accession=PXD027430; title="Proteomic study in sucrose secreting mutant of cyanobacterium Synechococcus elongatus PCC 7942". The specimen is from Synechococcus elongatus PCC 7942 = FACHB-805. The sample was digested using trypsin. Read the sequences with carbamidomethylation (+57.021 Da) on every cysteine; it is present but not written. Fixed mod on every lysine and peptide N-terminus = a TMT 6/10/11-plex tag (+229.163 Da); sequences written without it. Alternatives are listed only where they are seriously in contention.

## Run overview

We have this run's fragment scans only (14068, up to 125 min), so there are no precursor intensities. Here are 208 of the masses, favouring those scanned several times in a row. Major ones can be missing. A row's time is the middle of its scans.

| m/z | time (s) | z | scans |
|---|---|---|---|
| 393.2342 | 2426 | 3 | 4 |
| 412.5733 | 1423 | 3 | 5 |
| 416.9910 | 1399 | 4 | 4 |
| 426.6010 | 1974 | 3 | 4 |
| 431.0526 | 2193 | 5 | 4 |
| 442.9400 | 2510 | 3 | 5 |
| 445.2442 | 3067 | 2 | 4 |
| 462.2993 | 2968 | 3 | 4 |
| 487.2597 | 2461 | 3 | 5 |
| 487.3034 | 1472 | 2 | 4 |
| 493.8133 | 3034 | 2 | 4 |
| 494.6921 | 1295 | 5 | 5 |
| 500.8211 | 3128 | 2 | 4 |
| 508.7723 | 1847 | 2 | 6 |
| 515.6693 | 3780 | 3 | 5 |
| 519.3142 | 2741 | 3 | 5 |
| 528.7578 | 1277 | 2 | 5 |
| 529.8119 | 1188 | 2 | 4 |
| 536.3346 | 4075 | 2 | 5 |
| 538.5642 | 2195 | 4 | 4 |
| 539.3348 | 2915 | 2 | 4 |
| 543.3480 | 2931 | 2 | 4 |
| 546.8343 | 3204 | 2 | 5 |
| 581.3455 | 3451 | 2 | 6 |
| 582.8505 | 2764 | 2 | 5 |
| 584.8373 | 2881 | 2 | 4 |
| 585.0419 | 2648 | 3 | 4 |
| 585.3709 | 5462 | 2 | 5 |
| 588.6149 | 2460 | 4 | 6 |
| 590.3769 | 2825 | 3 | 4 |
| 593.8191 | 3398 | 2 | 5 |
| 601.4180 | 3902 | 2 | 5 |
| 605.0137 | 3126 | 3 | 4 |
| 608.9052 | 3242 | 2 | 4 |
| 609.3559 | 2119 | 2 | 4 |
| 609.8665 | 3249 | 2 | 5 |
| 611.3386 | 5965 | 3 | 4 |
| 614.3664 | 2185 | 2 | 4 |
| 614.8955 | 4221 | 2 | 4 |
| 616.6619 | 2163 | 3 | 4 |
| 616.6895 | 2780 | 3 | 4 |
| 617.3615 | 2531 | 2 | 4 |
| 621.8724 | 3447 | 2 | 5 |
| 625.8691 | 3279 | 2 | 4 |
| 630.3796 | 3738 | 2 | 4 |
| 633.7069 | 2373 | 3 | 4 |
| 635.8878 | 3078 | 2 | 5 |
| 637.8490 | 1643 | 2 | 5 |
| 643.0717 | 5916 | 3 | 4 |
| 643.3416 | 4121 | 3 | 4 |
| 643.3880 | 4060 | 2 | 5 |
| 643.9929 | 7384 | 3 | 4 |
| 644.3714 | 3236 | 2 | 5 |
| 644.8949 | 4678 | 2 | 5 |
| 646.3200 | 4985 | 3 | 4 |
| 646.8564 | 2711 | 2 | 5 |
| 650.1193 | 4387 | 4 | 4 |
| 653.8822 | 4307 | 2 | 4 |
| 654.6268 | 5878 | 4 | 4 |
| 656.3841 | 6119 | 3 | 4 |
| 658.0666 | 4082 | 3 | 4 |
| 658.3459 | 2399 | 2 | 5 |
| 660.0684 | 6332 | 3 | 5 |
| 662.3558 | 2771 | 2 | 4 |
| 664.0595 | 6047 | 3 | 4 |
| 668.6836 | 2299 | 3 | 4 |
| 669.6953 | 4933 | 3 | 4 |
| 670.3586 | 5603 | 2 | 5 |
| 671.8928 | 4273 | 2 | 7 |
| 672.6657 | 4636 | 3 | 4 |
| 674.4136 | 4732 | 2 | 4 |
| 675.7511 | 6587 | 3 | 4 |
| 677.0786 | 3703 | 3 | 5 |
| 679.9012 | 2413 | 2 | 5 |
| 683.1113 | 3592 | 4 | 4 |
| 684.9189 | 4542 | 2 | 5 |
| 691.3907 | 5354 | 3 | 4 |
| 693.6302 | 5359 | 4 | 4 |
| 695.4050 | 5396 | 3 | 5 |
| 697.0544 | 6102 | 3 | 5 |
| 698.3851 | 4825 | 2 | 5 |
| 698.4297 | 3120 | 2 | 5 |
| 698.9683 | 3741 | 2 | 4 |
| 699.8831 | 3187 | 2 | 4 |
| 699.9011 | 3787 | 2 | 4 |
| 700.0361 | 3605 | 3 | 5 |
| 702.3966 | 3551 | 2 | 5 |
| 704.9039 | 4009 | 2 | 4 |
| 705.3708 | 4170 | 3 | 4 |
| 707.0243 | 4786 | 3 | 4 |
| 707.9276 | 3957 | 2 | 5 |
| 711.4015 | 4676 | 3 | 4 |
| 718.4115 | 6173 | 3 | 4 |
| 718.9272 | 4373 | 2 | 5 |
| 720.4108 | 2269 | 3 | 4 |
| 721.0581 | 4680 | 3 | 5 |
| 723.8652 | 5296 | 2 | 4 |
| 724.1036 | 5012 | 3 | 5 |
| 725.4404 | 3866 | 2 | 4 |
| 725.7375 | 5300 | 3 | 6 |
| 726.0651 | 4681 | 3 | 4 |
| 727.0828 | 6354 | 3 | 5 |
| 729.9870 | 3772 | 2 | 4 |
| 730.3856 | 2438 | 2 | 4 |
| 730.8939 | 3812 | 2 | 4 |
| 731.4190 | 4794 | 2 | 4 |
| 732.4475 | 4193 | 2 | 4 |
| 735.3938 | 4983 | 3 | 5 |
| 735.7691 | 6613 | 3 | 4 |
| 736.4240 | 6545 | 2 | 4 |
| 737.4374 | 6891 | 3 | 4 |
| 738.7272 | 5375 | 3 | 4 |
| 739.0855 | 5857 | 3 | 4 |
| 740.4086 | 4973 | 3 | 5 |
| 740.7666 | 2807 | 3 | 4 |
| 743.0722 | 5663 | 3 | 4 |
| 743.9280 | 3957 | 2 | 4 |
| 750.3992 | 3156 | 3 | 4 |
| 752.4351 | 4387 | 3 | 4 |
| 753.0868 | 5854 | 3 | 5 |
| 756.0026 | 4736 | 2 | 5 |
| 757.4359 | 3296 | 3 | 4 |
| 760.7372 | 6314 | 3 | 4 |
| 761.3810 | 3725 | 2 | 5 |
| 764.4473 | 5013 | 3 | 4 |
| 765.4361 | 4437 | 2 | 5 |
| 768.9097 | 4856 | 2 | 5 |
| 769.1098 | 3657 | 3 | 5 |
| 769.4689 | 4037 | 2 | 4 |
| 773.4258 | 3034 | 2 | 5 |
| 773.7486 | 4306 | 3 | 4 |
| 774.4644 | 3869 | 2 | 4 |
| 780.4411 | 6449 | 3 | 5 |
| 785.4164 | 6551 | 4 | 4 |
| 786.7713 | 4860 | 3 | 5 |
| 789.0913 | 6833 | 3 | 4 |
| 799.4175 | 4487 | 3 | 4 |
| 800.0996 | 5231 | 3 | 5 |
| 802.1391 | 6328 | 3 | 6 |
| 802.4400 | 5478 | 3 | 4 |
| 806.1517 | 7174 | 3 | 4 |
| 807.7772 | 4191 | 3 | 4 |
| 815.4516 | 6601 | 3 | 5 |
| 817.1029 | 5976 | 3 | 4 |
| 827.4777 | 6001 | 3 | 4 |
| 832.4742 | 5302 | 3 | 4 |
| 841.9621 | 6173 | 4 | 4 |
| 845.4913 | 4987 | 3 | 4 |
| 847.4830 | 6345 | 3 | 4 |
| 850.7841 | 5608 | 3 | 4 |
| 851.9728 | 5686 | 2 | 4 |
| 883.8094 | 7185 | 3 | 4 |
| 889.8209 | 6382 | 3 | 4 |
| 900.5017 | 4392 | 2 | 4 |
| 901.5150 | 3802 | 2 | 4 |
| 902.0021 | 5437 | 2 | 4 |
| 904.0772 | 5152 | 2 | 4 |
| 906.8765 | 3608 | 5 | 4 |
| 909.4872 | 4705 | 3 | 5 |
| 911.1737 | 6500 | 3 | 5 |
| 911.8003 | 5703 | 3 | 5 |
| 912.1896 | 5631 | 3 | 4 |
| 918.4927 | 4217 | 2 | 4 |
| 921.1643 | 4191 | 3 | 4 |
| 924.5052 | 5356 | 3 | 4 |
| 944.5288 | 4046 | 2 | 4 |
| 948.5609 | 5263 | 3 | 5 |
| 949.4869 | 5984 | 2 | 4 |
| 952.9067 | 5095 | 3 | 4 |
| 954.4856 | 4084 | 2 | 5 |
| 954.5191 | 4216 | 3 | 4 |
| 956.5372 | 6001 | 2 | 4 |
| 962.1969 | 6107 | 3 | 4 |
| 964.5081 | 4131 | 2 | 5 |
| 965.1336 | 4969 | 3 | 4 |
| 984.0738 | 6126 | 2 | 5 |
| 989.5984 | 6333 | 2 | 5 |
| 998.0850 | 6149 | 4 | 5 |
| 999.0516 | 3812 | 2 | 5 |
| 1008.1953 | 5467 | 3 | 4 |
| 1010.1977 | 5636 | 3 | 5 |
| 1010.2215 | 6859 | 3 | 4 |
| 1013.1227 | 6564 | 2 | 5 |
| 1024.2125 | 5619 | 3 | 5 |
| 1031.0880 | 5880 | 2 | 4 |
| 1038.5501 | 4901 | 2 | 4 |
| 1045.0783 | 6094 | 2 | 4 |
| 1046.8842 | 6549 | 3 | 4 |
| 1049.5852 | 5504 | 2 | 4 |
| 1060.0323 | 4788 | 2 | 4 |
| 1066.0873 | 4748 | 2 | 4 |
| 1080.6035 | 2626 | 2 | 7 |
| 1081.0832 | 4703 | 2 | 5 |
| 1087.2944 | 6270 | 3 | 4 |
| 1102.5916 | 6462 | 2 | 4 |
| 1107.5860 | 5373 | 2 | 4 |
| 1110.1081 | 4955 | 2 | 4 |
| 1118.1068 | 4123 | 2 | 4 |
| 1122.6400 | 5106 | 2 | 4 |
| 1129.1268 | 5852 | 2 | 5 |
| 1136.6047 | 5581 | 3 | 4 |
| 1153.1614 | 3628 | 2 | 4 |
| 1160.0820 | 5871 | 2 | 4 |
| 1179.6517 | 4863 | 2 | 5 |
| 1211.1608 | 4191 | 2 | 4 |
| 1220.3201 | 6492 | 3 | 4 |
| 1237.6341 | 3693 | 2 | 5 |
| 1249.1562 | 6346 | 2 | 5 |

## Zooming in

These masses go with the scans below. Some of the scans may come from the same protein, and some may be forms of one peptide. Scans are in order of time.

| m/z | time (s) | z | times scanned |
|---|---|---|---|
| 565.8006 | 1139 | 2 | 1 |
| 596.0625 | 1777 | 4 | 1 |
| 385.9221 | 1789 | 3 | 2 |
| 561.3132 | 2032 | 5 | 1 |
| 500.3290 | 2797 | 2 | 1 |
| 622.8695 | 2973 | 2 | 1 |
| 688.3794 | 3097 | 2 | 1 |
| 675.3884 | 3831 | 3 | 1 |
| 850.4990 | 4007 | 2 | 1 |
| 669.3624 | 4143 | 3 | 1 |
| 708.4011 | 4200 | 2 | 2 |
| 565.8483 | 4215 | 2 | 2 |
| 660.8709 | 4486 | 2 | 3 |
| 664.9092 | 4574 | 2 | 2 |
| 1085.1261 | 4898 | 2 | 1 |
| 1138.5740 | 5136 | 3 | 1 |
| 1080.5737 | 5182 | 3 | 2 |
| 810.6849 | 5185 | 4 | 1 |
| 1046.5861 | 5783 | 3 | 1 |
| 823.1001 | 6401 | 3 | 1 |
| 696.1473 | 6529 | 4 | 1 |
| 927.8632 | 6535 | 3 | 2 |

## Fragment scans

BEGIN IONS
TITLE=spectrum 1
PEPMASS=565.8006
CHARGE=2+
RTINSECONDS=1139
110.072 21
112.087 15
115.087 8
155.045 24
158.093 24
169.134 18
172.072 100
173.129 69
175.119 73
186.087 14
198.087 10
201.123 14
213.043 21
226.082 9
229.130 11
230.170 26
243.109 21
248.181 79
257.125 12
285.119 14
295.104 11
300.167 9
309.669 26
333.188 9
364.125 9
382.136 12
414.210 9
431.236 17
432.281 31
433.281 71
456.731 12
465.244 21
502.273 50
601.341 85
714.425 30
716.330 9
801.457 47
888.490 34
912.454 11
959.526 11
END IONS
Explained peaks: no ion series assigned
Peptide call: no peptide assigned

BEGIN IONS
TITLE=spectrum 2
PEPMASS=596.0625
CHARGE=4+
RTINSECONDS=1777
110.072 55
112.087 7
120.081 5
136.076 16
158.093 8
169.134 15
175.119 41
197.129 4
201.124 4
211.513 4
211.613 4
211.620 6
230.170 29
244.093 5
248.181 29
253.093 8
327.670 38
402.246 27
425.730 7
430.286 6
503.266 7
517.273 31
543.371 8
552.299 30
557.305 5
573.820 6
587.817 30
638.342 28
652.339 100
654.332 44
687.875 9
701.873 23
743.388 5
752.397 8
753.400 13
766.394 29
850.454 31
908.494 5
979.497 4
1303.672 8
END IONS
Explained peaks:
110.072 → imm(H)
112.087 → imm(R-NH3)
158.093 → y1-NH3
169.134 → internal-PV-CO
175.119 → y1
197.129 → internal-PV
230.170 → whole tag
244.093 → internal-DQ
253.093 → internal-HD
327.670 → y5^2
402.246 → y3
425.730 → y7^2
503.266 → b3
517.273 → y4
552.299 → b8^2
587.817 → b9^2
652.339 → b10^2
654.332 → y5
701.873 → b11^2
743.388 → b5-NH3
753.400 → y6
766.394 → b12^2
850.454 → y7
979.497 → y8
1303.672 → b10
Peptide call: ASDRTLTEAEVEPVHDQVR (99%)
From: Phenylalanine--tRNA ligase beta subunit (pheT, P74764)

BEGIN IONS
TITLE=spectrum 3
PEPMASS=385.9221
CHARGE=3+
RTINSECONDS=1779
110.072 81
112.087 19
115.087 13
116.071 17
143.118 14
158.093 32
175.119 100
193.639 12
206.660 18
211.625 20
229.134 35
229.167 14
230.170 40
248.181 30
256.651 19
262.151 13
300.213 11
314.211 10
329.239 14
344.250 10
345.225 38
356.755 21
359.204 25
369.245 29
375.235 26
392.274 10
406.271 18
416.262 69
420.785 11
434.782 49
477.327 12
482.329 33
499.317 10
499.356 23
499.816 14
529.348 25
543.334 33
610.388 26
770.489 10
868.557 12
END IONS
Explained peaks:
112.087 → imm(R-NH3)
158.093 → y1-NH3
175.119 → y1
193.639 → b1^2
230.170 → whole tag
314.211 → b3^2
345.225 → y3
406.271 → b5^2
416.262 → y4
434.782 → b6^2
482.329 → b2-NH3
499.356 → b2
529.348 → y5
610.388 → b3-NH3
770.489 → y7
868.557 → b6
Peptide call: RLQLAGIR (99%)
From: Phenylalanine--tRNA ligase beta subunit (pheT, P74764)

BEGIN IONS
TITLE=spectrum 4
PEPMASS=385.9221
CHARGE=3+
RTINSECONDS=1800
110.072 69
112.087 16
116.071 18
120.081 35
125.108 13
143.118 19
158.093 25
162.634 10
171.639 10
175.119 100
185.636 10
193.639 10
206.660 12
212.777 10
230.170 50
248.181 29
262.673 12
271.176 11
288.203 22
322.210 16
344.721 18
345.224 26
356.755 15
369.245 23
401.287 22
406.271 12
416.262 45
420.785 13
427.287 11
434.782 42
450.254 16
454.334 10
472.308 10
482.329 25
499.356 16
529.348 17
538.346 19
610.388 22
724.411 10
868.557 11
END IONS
Same precursor as scan 3 and at about the same time. Recurring here: that scan's b2, b5^2, b6, b6^2, y1, y3, y4 and y5.
Explained peaks:
112.087 → imm(R-NH3)
158.093 → y1-NH3
175.119 → y1
193.639 → b1^2
230.170 → whole tag
271.176 → y2-NH3
288.203 → y2
345.224 → y3
406.271 → b5^2
416.262 → y4
434.782 → b6^2
482.329 → b2-NH3
499.356 → b2
529.348 → y5
610.388 → b3-NH3
868.557 → b6
Peptide call: RLQLAGIR (99%)
From: Phenylalanine--tRNA ligase beta subunit (pheT, P74764)

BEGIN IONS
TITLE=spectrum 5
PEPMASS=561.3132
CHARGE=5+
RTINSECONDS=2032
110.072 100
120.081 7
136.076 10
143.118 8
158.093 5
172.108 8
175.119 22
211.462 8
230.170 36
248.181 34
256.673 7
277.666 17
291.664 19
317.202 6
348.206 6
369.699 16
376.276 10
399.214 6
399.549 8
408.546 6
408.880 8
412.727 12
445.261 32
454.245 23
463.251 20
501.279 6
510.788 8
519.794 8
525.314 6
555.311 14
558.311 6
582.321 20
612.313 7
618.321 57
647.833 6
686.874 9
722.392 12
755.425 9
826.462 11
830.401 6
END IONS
Explained peaks:
110.072 → imm(H)
158.093 → y1-NH3
175.119 → y1
230.170 → whole tag
291.664 → b3^2
317.202 → b1
348.206 → b4^2
412.727 → b5^2
445.261 → b2
454.245 → b6-H2O^2
463.251 → b6^2
510.788 → b7-H2O^2
519.794 → b7^2
555.311 → b8^2
582.321 → b3
618.321 → y6
686.874 → y11^2
722.392 → y12^2
830.401 → y8
Peptide call: SQHLETLALHAGQKPDPTTGSR (99%)
From: O-acetylhomoserine/O-acetylserine sulfhydrylase (Synpcc7942_0370, Q31RB7)

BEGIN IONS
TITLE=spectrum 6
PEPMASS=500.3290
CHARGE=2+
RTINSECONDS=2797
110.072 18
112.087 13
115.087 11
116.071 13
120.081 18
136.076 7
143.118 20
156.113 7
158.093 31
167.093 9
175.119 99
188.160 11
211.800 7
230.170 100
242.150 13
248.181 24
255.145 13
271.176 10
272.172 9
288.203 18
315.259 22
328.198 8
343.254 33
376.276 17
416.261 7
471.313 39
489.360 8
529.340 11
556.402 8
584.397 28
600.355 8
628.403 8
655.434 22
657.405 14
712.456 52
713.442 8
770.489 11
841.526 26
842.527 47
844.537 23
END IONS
Compared with scan 3, this peptide measures about 156.10 Da lighter. The peaks in common include scan 3's y1 and y4. Shifted by that mass: scan 3's b2 to 343.254 (b1 here), b6 to 712.456 (b5 here).
Explained peaks:
112.087 → imm(R-NH3)
158.093 → y1-NH3
175.119 → y1
230.170 → whole tag
242.150 → internal-QL
271.176 → y2-NH3
288.203 → y2
315.259 → a1
328.198 → y3-NH3
343.254 → b1
416.261 → y4
471.313 → b2
556.402 → a3
584.397 → b3
655.434 → b4
657.405 → y6
712.456 → b5
Peptide call: LQLAGIR (98%)
From: Phenylalanine--tRNA ligase beta subunit (pheT, P74764)

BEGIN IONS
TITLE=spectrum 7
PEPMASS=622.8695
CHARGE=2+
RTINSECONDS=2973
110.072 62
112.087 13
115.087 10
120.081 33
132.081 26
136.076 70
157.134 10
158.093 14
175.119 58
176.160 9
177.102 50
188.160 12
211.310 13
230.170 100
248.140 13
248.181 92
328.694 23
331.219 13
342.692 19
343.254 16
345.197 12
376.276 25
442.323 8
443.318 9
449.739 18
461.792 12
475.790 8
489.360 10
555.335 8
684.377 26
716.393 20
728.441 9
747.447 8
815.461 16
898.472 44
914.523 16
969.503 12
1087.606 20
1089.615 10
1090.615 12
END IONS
Explained peaks:
112.087 → imm(R-NH3)
158.093 → y1-NH3
175.119 → y1
230.170 → whole tag
331.219 → b1
716.393 → b5
728.441 → y8
815.461 → b6
914.523 → b7
Peptide call: TWAAGVVVGR (99%)
From: Phenylalanine--tRNA ligase beta subunit (pheT, P74764)

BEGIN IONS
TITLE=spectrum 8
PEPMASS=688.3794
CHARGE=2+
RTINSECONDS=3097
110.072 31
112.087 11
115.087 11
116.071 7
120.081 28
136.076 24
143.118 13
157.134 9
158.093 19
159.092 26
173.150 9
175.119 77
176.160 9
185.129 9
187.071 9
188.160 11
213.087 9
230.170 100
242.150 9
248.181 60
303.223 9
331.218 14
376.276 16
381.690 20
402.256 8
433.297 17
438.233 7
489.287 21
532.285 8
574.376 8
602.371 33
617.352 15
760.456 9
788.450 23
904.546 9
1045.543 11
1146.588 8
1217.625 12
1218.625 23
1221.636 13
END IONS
Explained peaks:
112.087 → imm(R-NH3)
158.093 → y1-NH3
159.092 → imm(W)
175.119 → y1
230.170 → whole tag
303.223 → a1
331.218 → b1
402.256 → b2
489.287 → b3
574.376 → a4
602.371 → b4
760.456 → a5
788.450 → b5
1045.543 → y9
Peptide call: TASLWLQGDR (99%)
From: Phenylalanine--tRNA ligase beta subunit (pheT, P74764)

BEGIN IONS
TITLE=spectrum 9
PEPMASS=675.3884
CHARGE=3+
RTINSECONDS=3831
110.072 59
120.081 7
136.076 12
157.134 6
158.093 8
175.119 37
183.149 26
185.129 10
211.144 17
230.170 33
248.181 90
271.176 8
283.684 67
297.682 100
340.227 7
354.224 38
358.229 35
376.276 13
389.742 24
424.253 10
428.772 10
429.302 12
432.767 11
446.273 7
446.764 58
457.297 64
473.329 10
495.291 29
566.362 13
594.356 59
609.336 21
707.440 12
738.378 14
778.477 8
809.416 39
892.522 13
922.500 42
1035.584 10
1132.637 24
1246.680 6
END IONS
Explained peaks:
110.072 → imm(H)
136.076 → imm(Y)
157.134 → internal-LA-CO
158.093 → y1-NH3
175.119 → y1
183.149 → internal-PL-CO
185.129 → internal-LA
211.144 → internal-PL
230.170 → whole tag
271.176 → y2-NH3
297.682 → b3^2
354.224 → b4^2
358.229 → b1
389.742 → b5^2
429.302 → a2
446.273 → y4
446.764 → b6^2
457.297 → b2
495.291 → b7^2
566.362 → a3
594.356 → b3
609.336 → y5
707.440 → b4
738.378 → y6
778.477 → b5
809.416 → y7
892.522 → b6
922.500 → y8
1035.584 → y9
1132.637 → y10
1246.680 → y11
Peptide call: QVHLANPLLAEYSALR (99%)
From: Phenylalanine--tRNA ligase beta subunit (pheT, P74764)

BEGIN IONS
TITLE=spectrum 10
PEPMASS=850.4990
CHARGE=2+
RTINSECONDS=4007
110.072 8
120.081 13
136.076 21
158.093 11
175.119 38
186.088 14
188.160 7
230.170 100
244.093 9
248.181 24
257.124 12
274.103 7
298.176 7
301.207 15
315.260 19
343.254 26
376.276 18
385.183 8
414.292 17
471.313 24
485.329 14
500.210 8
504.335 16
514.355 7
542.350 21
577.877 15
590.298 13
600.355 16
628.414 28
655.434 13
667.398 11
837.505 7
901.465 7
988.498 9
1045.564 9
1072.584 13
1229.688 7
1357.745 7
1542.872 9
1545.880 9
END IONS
Explained peaks:
158.093 → y1-NH3
175.119 → y1
230.170 → whole tag
315.260 → a1
343.254 → b1
471.313 → b2
514.355 → a3
542.350 → b3
628.414 → y6
655.434 → b4
1045.564 → y11
1072.584 → b9
1229.688 → y13
1357.745 → y14
Peptide call: LQAIAGSSDLAIGVR (90%)
From: Phenylalanine--tRNA ligase beta subunit (pheT, P74764)

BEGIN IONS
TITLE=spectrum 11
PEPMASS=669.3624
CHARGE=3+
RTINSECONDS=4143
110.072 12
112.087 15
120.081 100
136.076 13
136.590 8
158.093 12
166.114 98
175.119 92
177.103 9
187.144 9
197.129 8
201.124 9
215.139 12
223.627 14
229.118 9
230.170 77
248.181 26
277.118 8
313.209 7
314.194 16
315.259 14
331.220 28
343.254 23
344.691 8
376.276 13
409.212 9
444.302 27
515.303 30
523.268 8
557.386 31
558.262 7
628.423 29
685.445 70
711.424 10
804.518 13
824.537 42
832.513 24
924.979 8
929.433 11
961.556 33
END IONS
Explained peaks:
112.087 → imm(R-NH3)
120.081 → imm(F)
158.093 → y1-NH3
166.114 → y2^2
175.119 → y1
187.144 → internal-TL-CO
197.129 → internal-TL-H2O
201.124 → internal-EV-CO
215.139 → internal-TL
223.627 → y3^2
229.118 → internal-EV
230.170 → whole tag
277.118 → internal-FE
313.209 → y2-H2O
314.194 → y2-NH3
315.259 → a1
331.220 → y2
343.254 → b1
344.691 → y5^2
409.212 → y6^2
444.302 → b2
523.268 → y8^2
557.386 → b3
558.262 → y4-NH3
628.423 → b4
685.445 → b5
804.518 → a6
832.513 → b6
929.433 → y7-NH3
961.556 → b7
Peptide call: LTLAGFEVEEIEDRR (99%)
From: Phenylalanine--tRNA ligase beta subunit (pheT, P74764)

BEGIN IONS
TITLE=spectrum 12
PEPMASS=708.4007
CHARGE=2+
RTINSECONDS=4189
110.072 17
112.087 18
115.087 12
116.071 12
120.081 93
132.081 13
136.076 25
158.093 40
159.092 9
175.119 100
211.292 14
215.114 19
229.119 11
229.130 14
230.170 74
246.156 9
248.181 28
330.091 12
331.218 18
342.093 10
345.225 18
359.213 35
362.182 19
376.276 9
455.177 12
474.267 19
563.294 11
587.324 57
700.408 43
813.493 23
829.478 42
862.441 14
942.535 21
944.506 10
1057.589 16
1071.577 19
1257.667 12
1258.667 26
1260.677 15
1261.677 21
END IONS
Explained peaks:
112.087 → imm(R-NH3)
158.093 → y1-NH3
175.119 → y1
229.119 → internal-ID
229.130 → y2-NH3
230.170 → whole tag
246.156 → y2
331.218 → a1
345.225 → y3
359.213 → b1
474.267 → y4
587.324 → b3
700.408 → b4
813.493 → b5
829.478 → y7
942.535 → b6
944.506 → y8
1057.589 → y9
1071.577 → b7
Peptide call: EIDLIEEVAR (99%)
From: Phenylalanine--tRNA ligase beta subunit (pheT, P74764)

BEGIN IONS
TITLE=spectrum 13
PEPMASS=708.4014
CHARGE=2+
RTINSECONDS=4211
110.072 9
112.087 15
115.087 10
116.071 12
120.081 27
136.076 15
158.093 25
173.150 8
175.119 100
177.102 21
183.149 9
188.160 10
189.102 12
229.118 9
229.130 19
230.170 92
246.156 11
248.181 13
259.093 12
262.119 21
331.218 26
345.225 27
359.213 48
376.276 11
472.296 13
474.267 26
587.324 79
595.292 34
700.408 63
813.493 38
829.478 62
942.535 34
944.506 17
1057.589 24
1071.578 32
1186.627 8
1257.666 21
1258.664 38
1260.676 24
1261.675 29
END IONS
The same precursor as scan 12 and at about the same time. The peaks in common include that scan's b7, y1, y2, y3, y4, y7, y8 and y9.
Explained peaks:
112.087 → imm(R-NH3)
158.093 → y1-NH3
175.119 → y1
229.118 → internal-ID
229.130 → y2-NH3
230.170 → whole tag
246.156 → y2
259.093 → internal-EE
331.218 → a1
345.225 → y3
359.213 → b1
472.296 → b2
474.267 → y4
587.324 → b3
700.408 → b4
813.493 → b5
829.478 → y7
942.535 → b6
944.506 → y8
1057.589 → y9
1071.578 → b7
Peptide call: EIDLIEEVAR (99%)
From: Phenylalanine--tRNA ligase beta subunit (pheT, P74764)

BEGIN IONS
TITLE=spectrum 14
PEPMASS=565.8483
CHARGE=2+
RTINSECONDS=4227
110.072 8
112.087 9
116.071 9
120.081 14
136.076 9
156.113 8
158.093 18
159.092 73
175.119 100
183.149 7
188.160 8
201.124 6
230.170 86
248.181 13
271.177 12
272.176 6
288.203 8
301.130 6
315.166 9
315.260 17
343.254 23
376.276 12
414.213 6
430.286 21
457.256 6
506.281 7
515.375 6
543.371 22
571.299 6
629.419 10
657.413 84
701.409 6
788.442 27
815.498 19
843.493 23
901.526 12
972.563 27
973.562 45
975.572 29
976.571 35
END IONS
Explained peaks:
112.087 → imm(R-NH3)
158.093 → y1-NH3
159.092 → imm(W)
175.119 → y1
201.124 → internal-SL
230.170 → whole tag
271.177 → y2-NH3
288.203 → y2
301.130 → internal-NW
315.166 → internal-SLN
315.260 → a1
343.254 → b1
414.213 → internal-LNW
430.286 → b2
457.256 → y3-NH3
515.375 → a3
543.371 → b3
571.299 → y4-NH3
629.419 → a4
657.413 → b4
701.409 → y5
788.442 → y6
815.498 → a5
843.493 → b5
Peptide call: ISLNWLR (99%)
From: Phenylalanine--tRNA ligase beta subunit (pheT, P74764)

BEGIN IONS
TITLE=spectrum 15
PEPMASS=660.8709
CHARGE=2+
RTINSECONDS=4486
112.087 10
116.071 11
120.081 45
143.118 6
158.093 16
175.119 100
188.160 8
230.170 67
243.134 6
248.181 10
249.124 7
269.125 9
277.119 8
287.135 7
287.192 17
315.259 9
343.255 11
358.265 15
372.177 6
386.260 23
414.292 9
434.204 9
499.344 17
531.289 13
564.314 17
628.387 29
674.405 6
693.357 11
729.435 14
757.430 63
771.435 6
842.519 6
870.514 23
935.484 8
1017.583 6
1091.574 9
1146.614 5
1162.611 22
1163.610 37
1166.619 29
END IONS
Explained peaks:
112.087 → imm(R-NH3)
120.081 → imm(F)
158.093 → y1-NH3
175.119 → y1
230.170 → whole tag
243.134 → internal-LE
249.124 → internal-FE-CO
277.119 → internal-FE
287.135 → y2-NH3
287.192 → b1
358.265 → a2
372.177 → internal-LEE
386.260 → b2
434.204 → y3-NH3
499.344 → b3
564.314 → y4
628.387 → b4
693.357 → y5
729.435 → a5
757.430 → b5
842.519 → a6
870.514 → b6
935.484 → y7
1017.583 → b7
Peptide call: GVLEEIFER (99%)
From: Phenylalanine--tRNA ligase beta subunit (pheT, P74764)

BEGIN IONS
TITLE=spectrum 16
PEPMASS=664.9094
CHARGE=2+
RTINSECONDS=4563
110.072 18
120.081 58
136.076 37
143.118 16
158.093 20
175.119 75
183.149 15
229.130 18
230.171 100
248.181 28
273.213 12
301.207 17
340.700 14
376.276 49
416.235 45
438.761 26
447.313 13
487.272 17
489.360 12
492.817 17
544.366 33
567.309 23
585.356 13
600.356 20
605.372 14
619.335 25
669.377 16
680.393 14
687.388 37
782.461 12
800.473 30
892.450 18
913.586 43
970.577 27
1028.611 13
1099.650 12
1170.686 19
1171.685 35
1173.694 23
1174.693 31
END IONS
Explained peaks:
158.093 → y1-NH3
175.119 → y1
229.130 → y2-NH3
230.171 → whole tag
273.213 → a1
301.207 → b1
416.235 → b2
487.272 → b3
600.356 → b4
669.377 → b5-H2O
687.388 → b5
782.461 → b6-H2O
800.473 → b6
913.586 → y9
970.577 → b8
1028.611 → y10
Peptide call: ADALSLIGIAR (99%)
From: Phenylalanine--tRNA ligase beta subunit (pheT, P74764)

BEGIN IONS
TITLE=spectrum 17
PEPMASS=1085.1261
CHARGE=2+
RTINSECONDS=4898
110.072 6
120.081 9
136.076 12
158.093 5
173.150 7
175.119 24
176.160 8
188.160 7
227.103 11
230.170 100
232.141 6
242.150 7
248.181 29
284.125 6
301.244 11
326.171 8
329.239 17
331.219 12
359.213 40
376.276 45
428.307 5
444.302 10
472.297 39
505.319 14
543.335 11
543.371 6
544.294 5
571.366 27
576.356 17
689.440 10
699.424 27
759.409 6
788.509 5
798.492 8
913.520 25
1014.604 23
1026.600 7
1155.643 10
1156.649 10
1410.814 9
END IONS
Explained peaks:
227.103 → internal-EP
230.170 → whole tag
326.171 → internal-PEV
331.219 → a1
359.213 → b1
376.276 → y1
444.302 → a2
472.297 → b2
505.319 → y2
543.371 → a3
571.366 → b3
576.356 → y3
689.440 → y4
699.424 → b4
788.509 → y5
798.492 → b5
913.520 → b6
1014.604 → y7
1026.600 → b7
1155.643 → b8
1156.649 → b8 isotope
Peptide call: ELVQVDLEPEVLAEK (99%)
From: Phenylalanine--tRNA ligase beta subunit (pheT, P74764)

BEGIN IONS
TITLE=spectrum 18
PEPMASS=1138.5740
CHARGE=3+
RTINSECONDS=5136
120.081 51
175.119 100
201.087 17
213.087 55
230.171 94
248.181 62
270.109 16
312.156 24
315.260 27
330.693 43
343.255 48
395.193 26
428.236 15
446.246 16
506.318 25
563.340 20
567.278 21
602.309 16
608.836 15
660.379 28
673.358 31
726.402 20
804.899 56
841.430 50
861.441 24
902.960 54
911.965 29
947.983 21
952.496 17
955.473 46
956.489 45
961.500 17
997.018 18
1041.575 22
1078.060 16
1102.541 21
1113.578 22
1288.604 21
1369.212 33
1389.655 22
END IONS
Explained peaks:
120.081 → imm(F)
175.119 → y1
230.171 → whole tag
315.260 → a1
330.693 → y5^2
343.255 → b1
506.318 → b2
563.340 → b3
567.278 → internal-PPLGSD
608.836 → y11^2
660.379 → y5
673.358 → y12^2
726.402 → b4
841.430 → b5
947.983 → y18-NH3^2
955.473 → b6
956.489 → y18^2
1102.541 → b7
1288.604 → b9
1389.655 → b10
Peptide call: LYGYDNFGETLPPLGSDEGALSIDESLRR (99%)
From: Phenylalanine--tRNA ligase beta subunit (pheT, P74764)

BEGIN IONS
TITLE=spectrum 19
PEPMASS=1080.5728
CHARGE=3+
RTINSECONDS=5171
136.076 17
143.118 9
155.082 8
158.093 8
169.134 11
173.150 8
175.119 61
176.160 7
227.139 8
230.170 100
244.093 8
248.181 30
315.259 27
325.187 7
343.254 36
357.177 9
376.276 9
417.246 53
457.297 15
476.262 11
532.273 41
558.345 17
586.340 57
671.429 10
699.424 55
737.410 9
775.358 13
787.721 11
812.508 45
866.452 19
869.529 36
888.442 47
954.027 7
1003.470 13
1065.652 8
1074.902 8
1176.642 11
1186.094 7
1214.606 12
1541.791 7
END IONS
Explained peaks:
155.082 → internal-GP
158.093 → y1-NH3
175.119 → y1
230.170 → whole tag
244.093 → internal-NE
315.259 → a1
325.187 → internal-PVQ
343.254 → b1
357.177 → internal-NEL
417.246 → y3
457.297 → b2
532.273 → y4
558.345 → a3
586.340 → b3
671.429 → a4
699.424 → b4
737.410 → y11^2
775.358 → y7
812.508 → b5
866.452 → y13^2
869.529 → b6
888.442 → y8
1003.470 → y9
1065.652 → b8
1074.902 → precursor-NH3^3
1176.642 → b17^2
1186.094 → y19^2
1214.606 → y20^2
Peptide call: INELLGPVQAEDEELKDLGADDIER (99%)
From: Phenylalanine--tRNA ligase beta subunit (pheT, P74764)

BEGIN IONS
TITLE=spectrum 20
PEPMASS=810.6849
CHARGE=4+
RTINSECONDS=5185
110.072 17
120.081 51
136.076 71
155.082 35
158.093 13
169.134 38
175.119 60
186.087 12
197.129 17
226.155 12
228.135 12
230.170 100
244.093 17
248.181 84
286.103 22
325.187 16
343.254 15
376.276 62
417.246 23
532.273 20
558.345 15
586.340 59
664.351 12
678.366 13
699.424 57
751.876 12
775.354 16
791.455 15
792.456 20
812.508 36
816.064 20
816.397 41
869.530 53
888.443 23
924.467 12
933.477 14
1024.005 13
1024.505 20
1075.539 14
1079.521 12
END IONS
Same neutral mass as scan 19, at another charge and at about the same time. Shared peaks include scan 19's b4, b5, b6, y1, y3, y4, y7 and y8.
Explained peaks:
158.093 → y1-NH3
175.119 → y1
230.170 → whole tag
244.093 → internal-GAD
325.187 → internal-PVQ
343.254 → b1
417.246 → y3
532.273 → y4
558.345 → a3
586.340 → b3
664.351 → y22^4
699.424 → b4
775.354 → y7
812.508 → b5
869.530 → b6
888.443 → y8
1024.005 → y16^2
1024.505 → y16^2 isotope
1079.521 → y17-NH3^2
Peptide call: INELLGPVQAEDEELKDLGADDIER (90%)
From: Phenylalanine--tRNA ligase beta subunit (pheT, P74764)

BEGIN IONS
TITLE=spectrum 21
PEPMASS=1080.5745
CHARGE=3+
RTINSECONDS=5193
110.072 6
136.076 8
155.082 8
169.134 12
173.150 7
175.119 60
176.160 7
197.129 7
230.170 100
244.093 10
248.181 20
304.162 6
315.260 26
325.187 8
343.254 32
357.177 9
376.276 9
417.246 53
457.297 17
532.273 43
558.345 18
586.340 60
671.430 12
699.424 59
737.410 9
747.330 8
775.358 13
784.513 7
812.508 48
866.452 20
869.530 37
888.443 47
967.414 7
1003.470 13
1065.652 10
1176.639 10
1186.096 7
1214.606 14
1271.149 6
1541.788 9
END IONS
The same precursor as scan 19 and at about the same time. The peaks in common include scan 19's y4, y7, y8, y9, y11^2, y13^2, y19^2 and y20^2.
Explained peaks:
155.082 → internal-GP
169.134 → internal-PV-CO
175.119 → y1
197.129 → internal-PV
230.170 → whole tag
244.093 → internal-NE
304.162 → y2
315.260 → a1
325.187 → internal-PVQ
343.254 → b1
357.177 → internal-NEL
417.246 → y3
457.297 → b2
532.273 → y4
558.345 → a3
586.340 → b3
671.430 → a4
699.424 → b4
737.410 → y11^2
775.358 → y7
784.513 → a5
812.508 → b5
866.452 → y13^2
869.530 → b6
888.443 → y8
1003.470 → y9
1065.652 → b8
1176.639 → b17^2
1186.096 → y19^2
1214.606 → y20^2
1271.149 → y21^2
Peptide call: INELLGPVQAEDEELKDLGADDIER (99%)
From: Phenylalanine--tRNA ligase beta subunit (pheT, P74764)

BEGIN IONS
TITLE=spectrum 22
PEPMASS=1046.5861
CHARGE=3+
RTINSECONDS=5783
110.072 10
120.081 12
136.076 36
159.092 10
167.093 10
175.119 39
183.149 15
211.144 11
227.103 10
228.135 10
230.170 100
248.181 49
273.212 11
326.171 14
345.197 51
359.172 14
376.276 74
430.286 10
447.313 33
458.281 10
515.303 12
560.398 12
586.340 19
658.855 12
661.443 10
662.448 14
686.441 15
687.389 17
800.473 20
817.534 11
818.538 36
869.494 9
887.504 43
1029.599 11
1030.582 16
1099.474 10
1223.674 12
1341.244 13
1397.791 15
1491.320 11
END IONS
Explained peaks:
120.081 → imm(F)
175.119 → y1
230.170 → whole tag
345.197 → b1
359.172 → internal-PFN
430.286 → a2
458.281 → b2
515.303 → b3
586.340 → b4
687.389 → b5
800.473 → b6
869.494 → b7-H2O
887.504 → b7
1223.674 → y11-NH3
Peptide call: DIGATLSPFNAQQVLLGVETLPLRAER (90%)
From: O-acetylhomoserine/O-acetylserine sulfhydrylase (Synpcc7942_0370, Q31RB7)

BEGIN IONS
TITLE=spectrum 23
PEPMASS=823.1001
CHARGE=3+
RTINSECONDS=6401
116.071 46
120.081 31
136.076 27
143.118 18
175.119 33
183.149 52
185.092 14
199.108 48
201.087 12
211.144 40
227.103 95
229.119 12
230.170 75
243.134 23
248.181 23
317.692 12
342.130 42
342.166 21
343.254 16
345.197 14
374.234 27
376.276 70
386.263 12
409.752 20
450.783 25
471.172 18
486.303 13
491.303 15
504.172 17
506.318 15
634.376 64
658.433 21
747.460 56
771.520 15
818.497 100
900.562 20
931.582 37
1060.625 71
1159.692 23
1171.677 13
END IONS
Explained peaks:
116.071 → y1
136.076 → imm(Y)
183.149 → internal-PL-CO
185.092 → internal-SP
211.144 → internal-PL
227.103 → y2-H2O
229.119 → internal-EV
230.170 → whole tag
243.134 → internal-LE
342.130 → internal-PED
342.166 → y3
343.254 → b1
471.172 → internal-PEDE
506.318 → b2
634.376 → b3
747.460 → b4
818.497 → b5
931.582 → b6
1060.625 → b7
1159.692 → b8
Peptide call: LYQLALEVPLPEDEGAASPEP (99%)
From: Ribosomal RNA small subunit methyltransferase I (rsmI, Q31RW3)

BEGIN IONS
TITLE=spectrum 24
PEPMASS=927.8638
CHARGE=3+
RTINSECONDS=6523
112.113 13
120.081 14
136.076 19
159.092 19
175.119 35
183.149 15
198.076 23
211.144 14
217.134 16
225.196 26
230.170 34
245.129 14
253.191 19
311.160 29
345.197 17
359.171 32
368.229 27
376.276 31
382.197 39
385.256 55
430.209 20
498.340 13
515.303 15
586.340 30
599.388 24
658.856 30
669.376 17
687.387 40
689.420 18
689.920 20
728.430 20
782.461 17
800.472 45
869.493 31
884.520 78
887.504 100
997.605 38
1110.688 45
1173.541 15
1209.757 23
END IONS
Relative to scan 22, the neutral mass is about 356.17 Da lighter. The peaks in common include that scan's b1, b3, b4, b5, b6, b7 and y1.
Explained peaks:
120.081 → imm(F)
175.119 → y1
183.149 → internal-LP-CO
211.144 → internal-LP
217.134 → internal-PF-CO
230.170 → whole tag
245.129 → internal-PF
345.197 → b1
359.171 → internal-PFN
368.229 → y3-NH3
385.256 → y3
430.209 → internal-PFNA
498.340 → y4
515.303 → b3
586.340 → b4
599.388 → y5
669.376 → b5-H2O
687.387 → b5
728.430 → y6
782.461 → b6-H2O
800.472 → b6
869.493 → b7-H2O
884.520 → y8
887.504 → b7
997.605 → y9
1110.688 → y10
1209.757 → y11
Peptide call: DIGATLSPFNAQQVLLGVETLPLR (99%)
From: O-acetylhomoserine/O-acetylserine sulfhydrylase (Synpcc7942_0370, Q31RB7)

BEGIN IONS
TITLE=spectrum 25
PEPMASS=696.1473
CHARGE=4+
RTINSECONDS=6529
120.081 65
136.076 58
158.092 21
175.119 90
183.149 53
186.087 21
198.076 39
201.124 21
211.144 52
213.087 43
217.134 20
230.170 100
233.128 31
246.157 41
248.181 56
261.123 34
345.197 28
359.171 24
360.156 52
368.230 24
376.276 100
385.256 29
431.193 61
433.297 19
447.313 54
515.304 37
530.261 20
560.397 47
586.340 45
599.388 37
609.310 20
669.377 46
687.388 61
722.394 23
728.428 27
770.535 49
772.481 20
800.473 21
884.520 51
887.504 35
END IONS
Same neutral mass as scan 24, in a different charge state and at about the same time. The peaks in common include that scan's b5, b6, b7, y1, y3, y5, y6 and y8.
Explained peaks:
120.081 → imm(F)
158.092 → y1-NH3
175.119 → y1
230.170 → whole tag
345.197 → b1
359.171 → internal-PFN
368.230 → y3-NH3
385.256 → y3
515.304 → b3
586.340 → b4
599.388 → y5
669.377 → b5-H2O
687.388 → b5
728.428 → y6
772.481 → a6
800.473 → b6
884.520 → y8
887.504 → b7
Peptide call: DIGATLSPFNAQQVLLGVETLPLR (90%)
From: O-acetylhomoserine/O-acetylserine sulfhydrylase (Synpcc7942_0370, Q31RB7)

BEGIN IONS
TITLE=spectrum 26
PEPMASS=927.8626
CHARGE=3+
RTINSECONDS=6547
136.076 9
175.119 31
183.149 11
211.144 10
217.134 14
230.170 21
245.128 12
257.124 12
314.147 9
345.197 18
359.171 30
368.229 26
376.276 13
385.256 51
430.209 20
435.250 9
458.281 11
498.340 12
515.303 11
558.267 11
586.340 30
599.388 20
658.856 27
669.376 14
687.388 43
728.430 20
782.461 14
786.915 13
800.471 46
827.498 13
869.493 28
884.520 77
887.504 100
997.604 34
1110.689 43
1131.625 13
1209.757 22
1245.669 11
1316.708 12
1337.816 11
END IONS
Same precursor as scan 24 and at about the same time. Recurring here: that scan's y3, y4, y5, y6, y8, y9, y10 and y11.
Explained peaks:
175.119 → y1
183.149 → internal-LP-CO
211.144 → internal-LP
217.134 → internal-PF-CO
230.170 → whole tag
245.128 → internal-PF
257.124 → internal-QQ
314.147 → internal-NAQ
345.197 → b1
359.171 → internal-PFN
368.229 → y3-NH3
385.256 → y3
430.209 → internal-PFNA
458.281 → b2
498.340 → y4
515.303 → b3
558.267 → internal-PFNAQ
586.340 → b4
599.388 → y5
669.376 → b5-H2O
687.388 → b5
728.430 → y6
782.461 → b6-H2O
800.471 → b6
827.498 → y7
869.493 → b7-H2O
884.520 → y8
887.504 → b7
997.604 → y9
1110.689 → y10
1131.625 → b9
1209.757 → y11
1245.669 → b10
1316.708 → b11
1337.816 → y12
Peptide call: DIGATLSPFNAQQVLLGVETLPLR (99%)
From: O-acetylhomoserine/O-acetylserine sulfhydrylase (Synpcc7942_0370, Q31RB7)

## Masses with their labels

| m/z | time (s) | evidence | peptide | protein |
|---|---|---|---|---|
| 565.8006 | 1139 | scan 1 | unassigned | - |
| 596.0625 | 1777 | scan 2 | ASDRTLTEAEVEPVHDQVR | pheT |
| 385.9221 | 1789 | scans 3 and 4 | RLQLAGIR | pheT |
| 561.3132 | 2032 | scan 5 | SQHLETLALHAGQKPDPTTGSR | O-acetylhomoserine/O-acetylserine sulfhydrylase (Q31RB7) |
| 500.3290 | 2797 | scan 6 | LQLAGIR | pheT |
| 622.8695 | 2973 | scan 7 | TWAAGVVVGR | pheT |
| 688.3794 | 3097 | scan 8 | TASLWLQGDR | pheT |
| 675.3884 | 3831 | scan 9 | QVHLANPLLAEYSALR | pheT |
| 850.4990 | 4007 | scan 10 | LQAIAGSSDLAIGVR | pheT |
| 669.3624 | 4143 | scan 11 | LTLAGFEVEEIEDRR | pheT |
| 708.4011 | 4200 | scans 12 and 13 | EIDLIEEVAR | pheT |
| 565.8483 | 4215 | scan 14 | ISLNWLR | pheT |
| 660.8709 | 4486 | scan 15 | GVLEEIFER | pheT |
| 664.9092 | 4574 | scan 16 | ADALSLIGIAR | pheT |
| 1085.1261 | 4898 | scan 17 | ELVQVDLEPEVLAEK | pheT |
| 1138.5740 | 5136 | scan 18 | LYGYDNFGETLPPLGSDEGALSIDESLRR | pheT |
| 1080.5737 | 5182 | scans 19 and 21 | INELLGPVQAEDEELKDLGADDIER | pheT |
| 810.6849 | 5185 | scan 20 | INELLGPVQAEDEELKDLGADDIER | pheT |
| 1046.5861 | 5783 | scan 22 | DIGATLSPFNAQQVLLGVETLPLRAER | O-acetylhomoserine/O-acetylserine sulfhydrylase (Q31RB7) |
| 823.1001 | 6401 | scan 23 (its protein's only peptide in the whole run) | LYQLALEVPLPEDEGAASPEP | rsmI (rests on one peptide) |
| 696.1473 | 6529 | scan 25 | DIGATLSPFNAQQVLLGVETLPLR | O-acetylhomoserine/O-acetylserine sulfhydrylase (Q31RB7) |
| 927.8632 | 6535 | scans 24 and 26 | DIGATLSPFNAQQVLLGVETLPLR | O-acetylhomoserine/O-acetylserine sulfhydrylase (Q31RB7) |

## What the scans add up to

- Scans 2, 3, 4, 6, 7, 8, 9, 10, 11, 12, 13, 14, 15, 16, 17, 18, 19, 20 and 21: 15 peptides of Phenylalanine--tRNA ligase beta subunit (pheT, P74764). These scans cover residues 3-49, 170-180, 238-245, 273-287, 420-444, 476-514, 541-556, 629-637, 658-667 and 779-797 of its 810 residues.
- Scans 5, 22, 24, 25 and 26: 3 peptides of O-acetylhomoserine/O-acetylserine sulfhydrylase (Synpcc7942_0370, Q31RB7). These scans cover residues 2-23 and 275-301 of its 434 residues.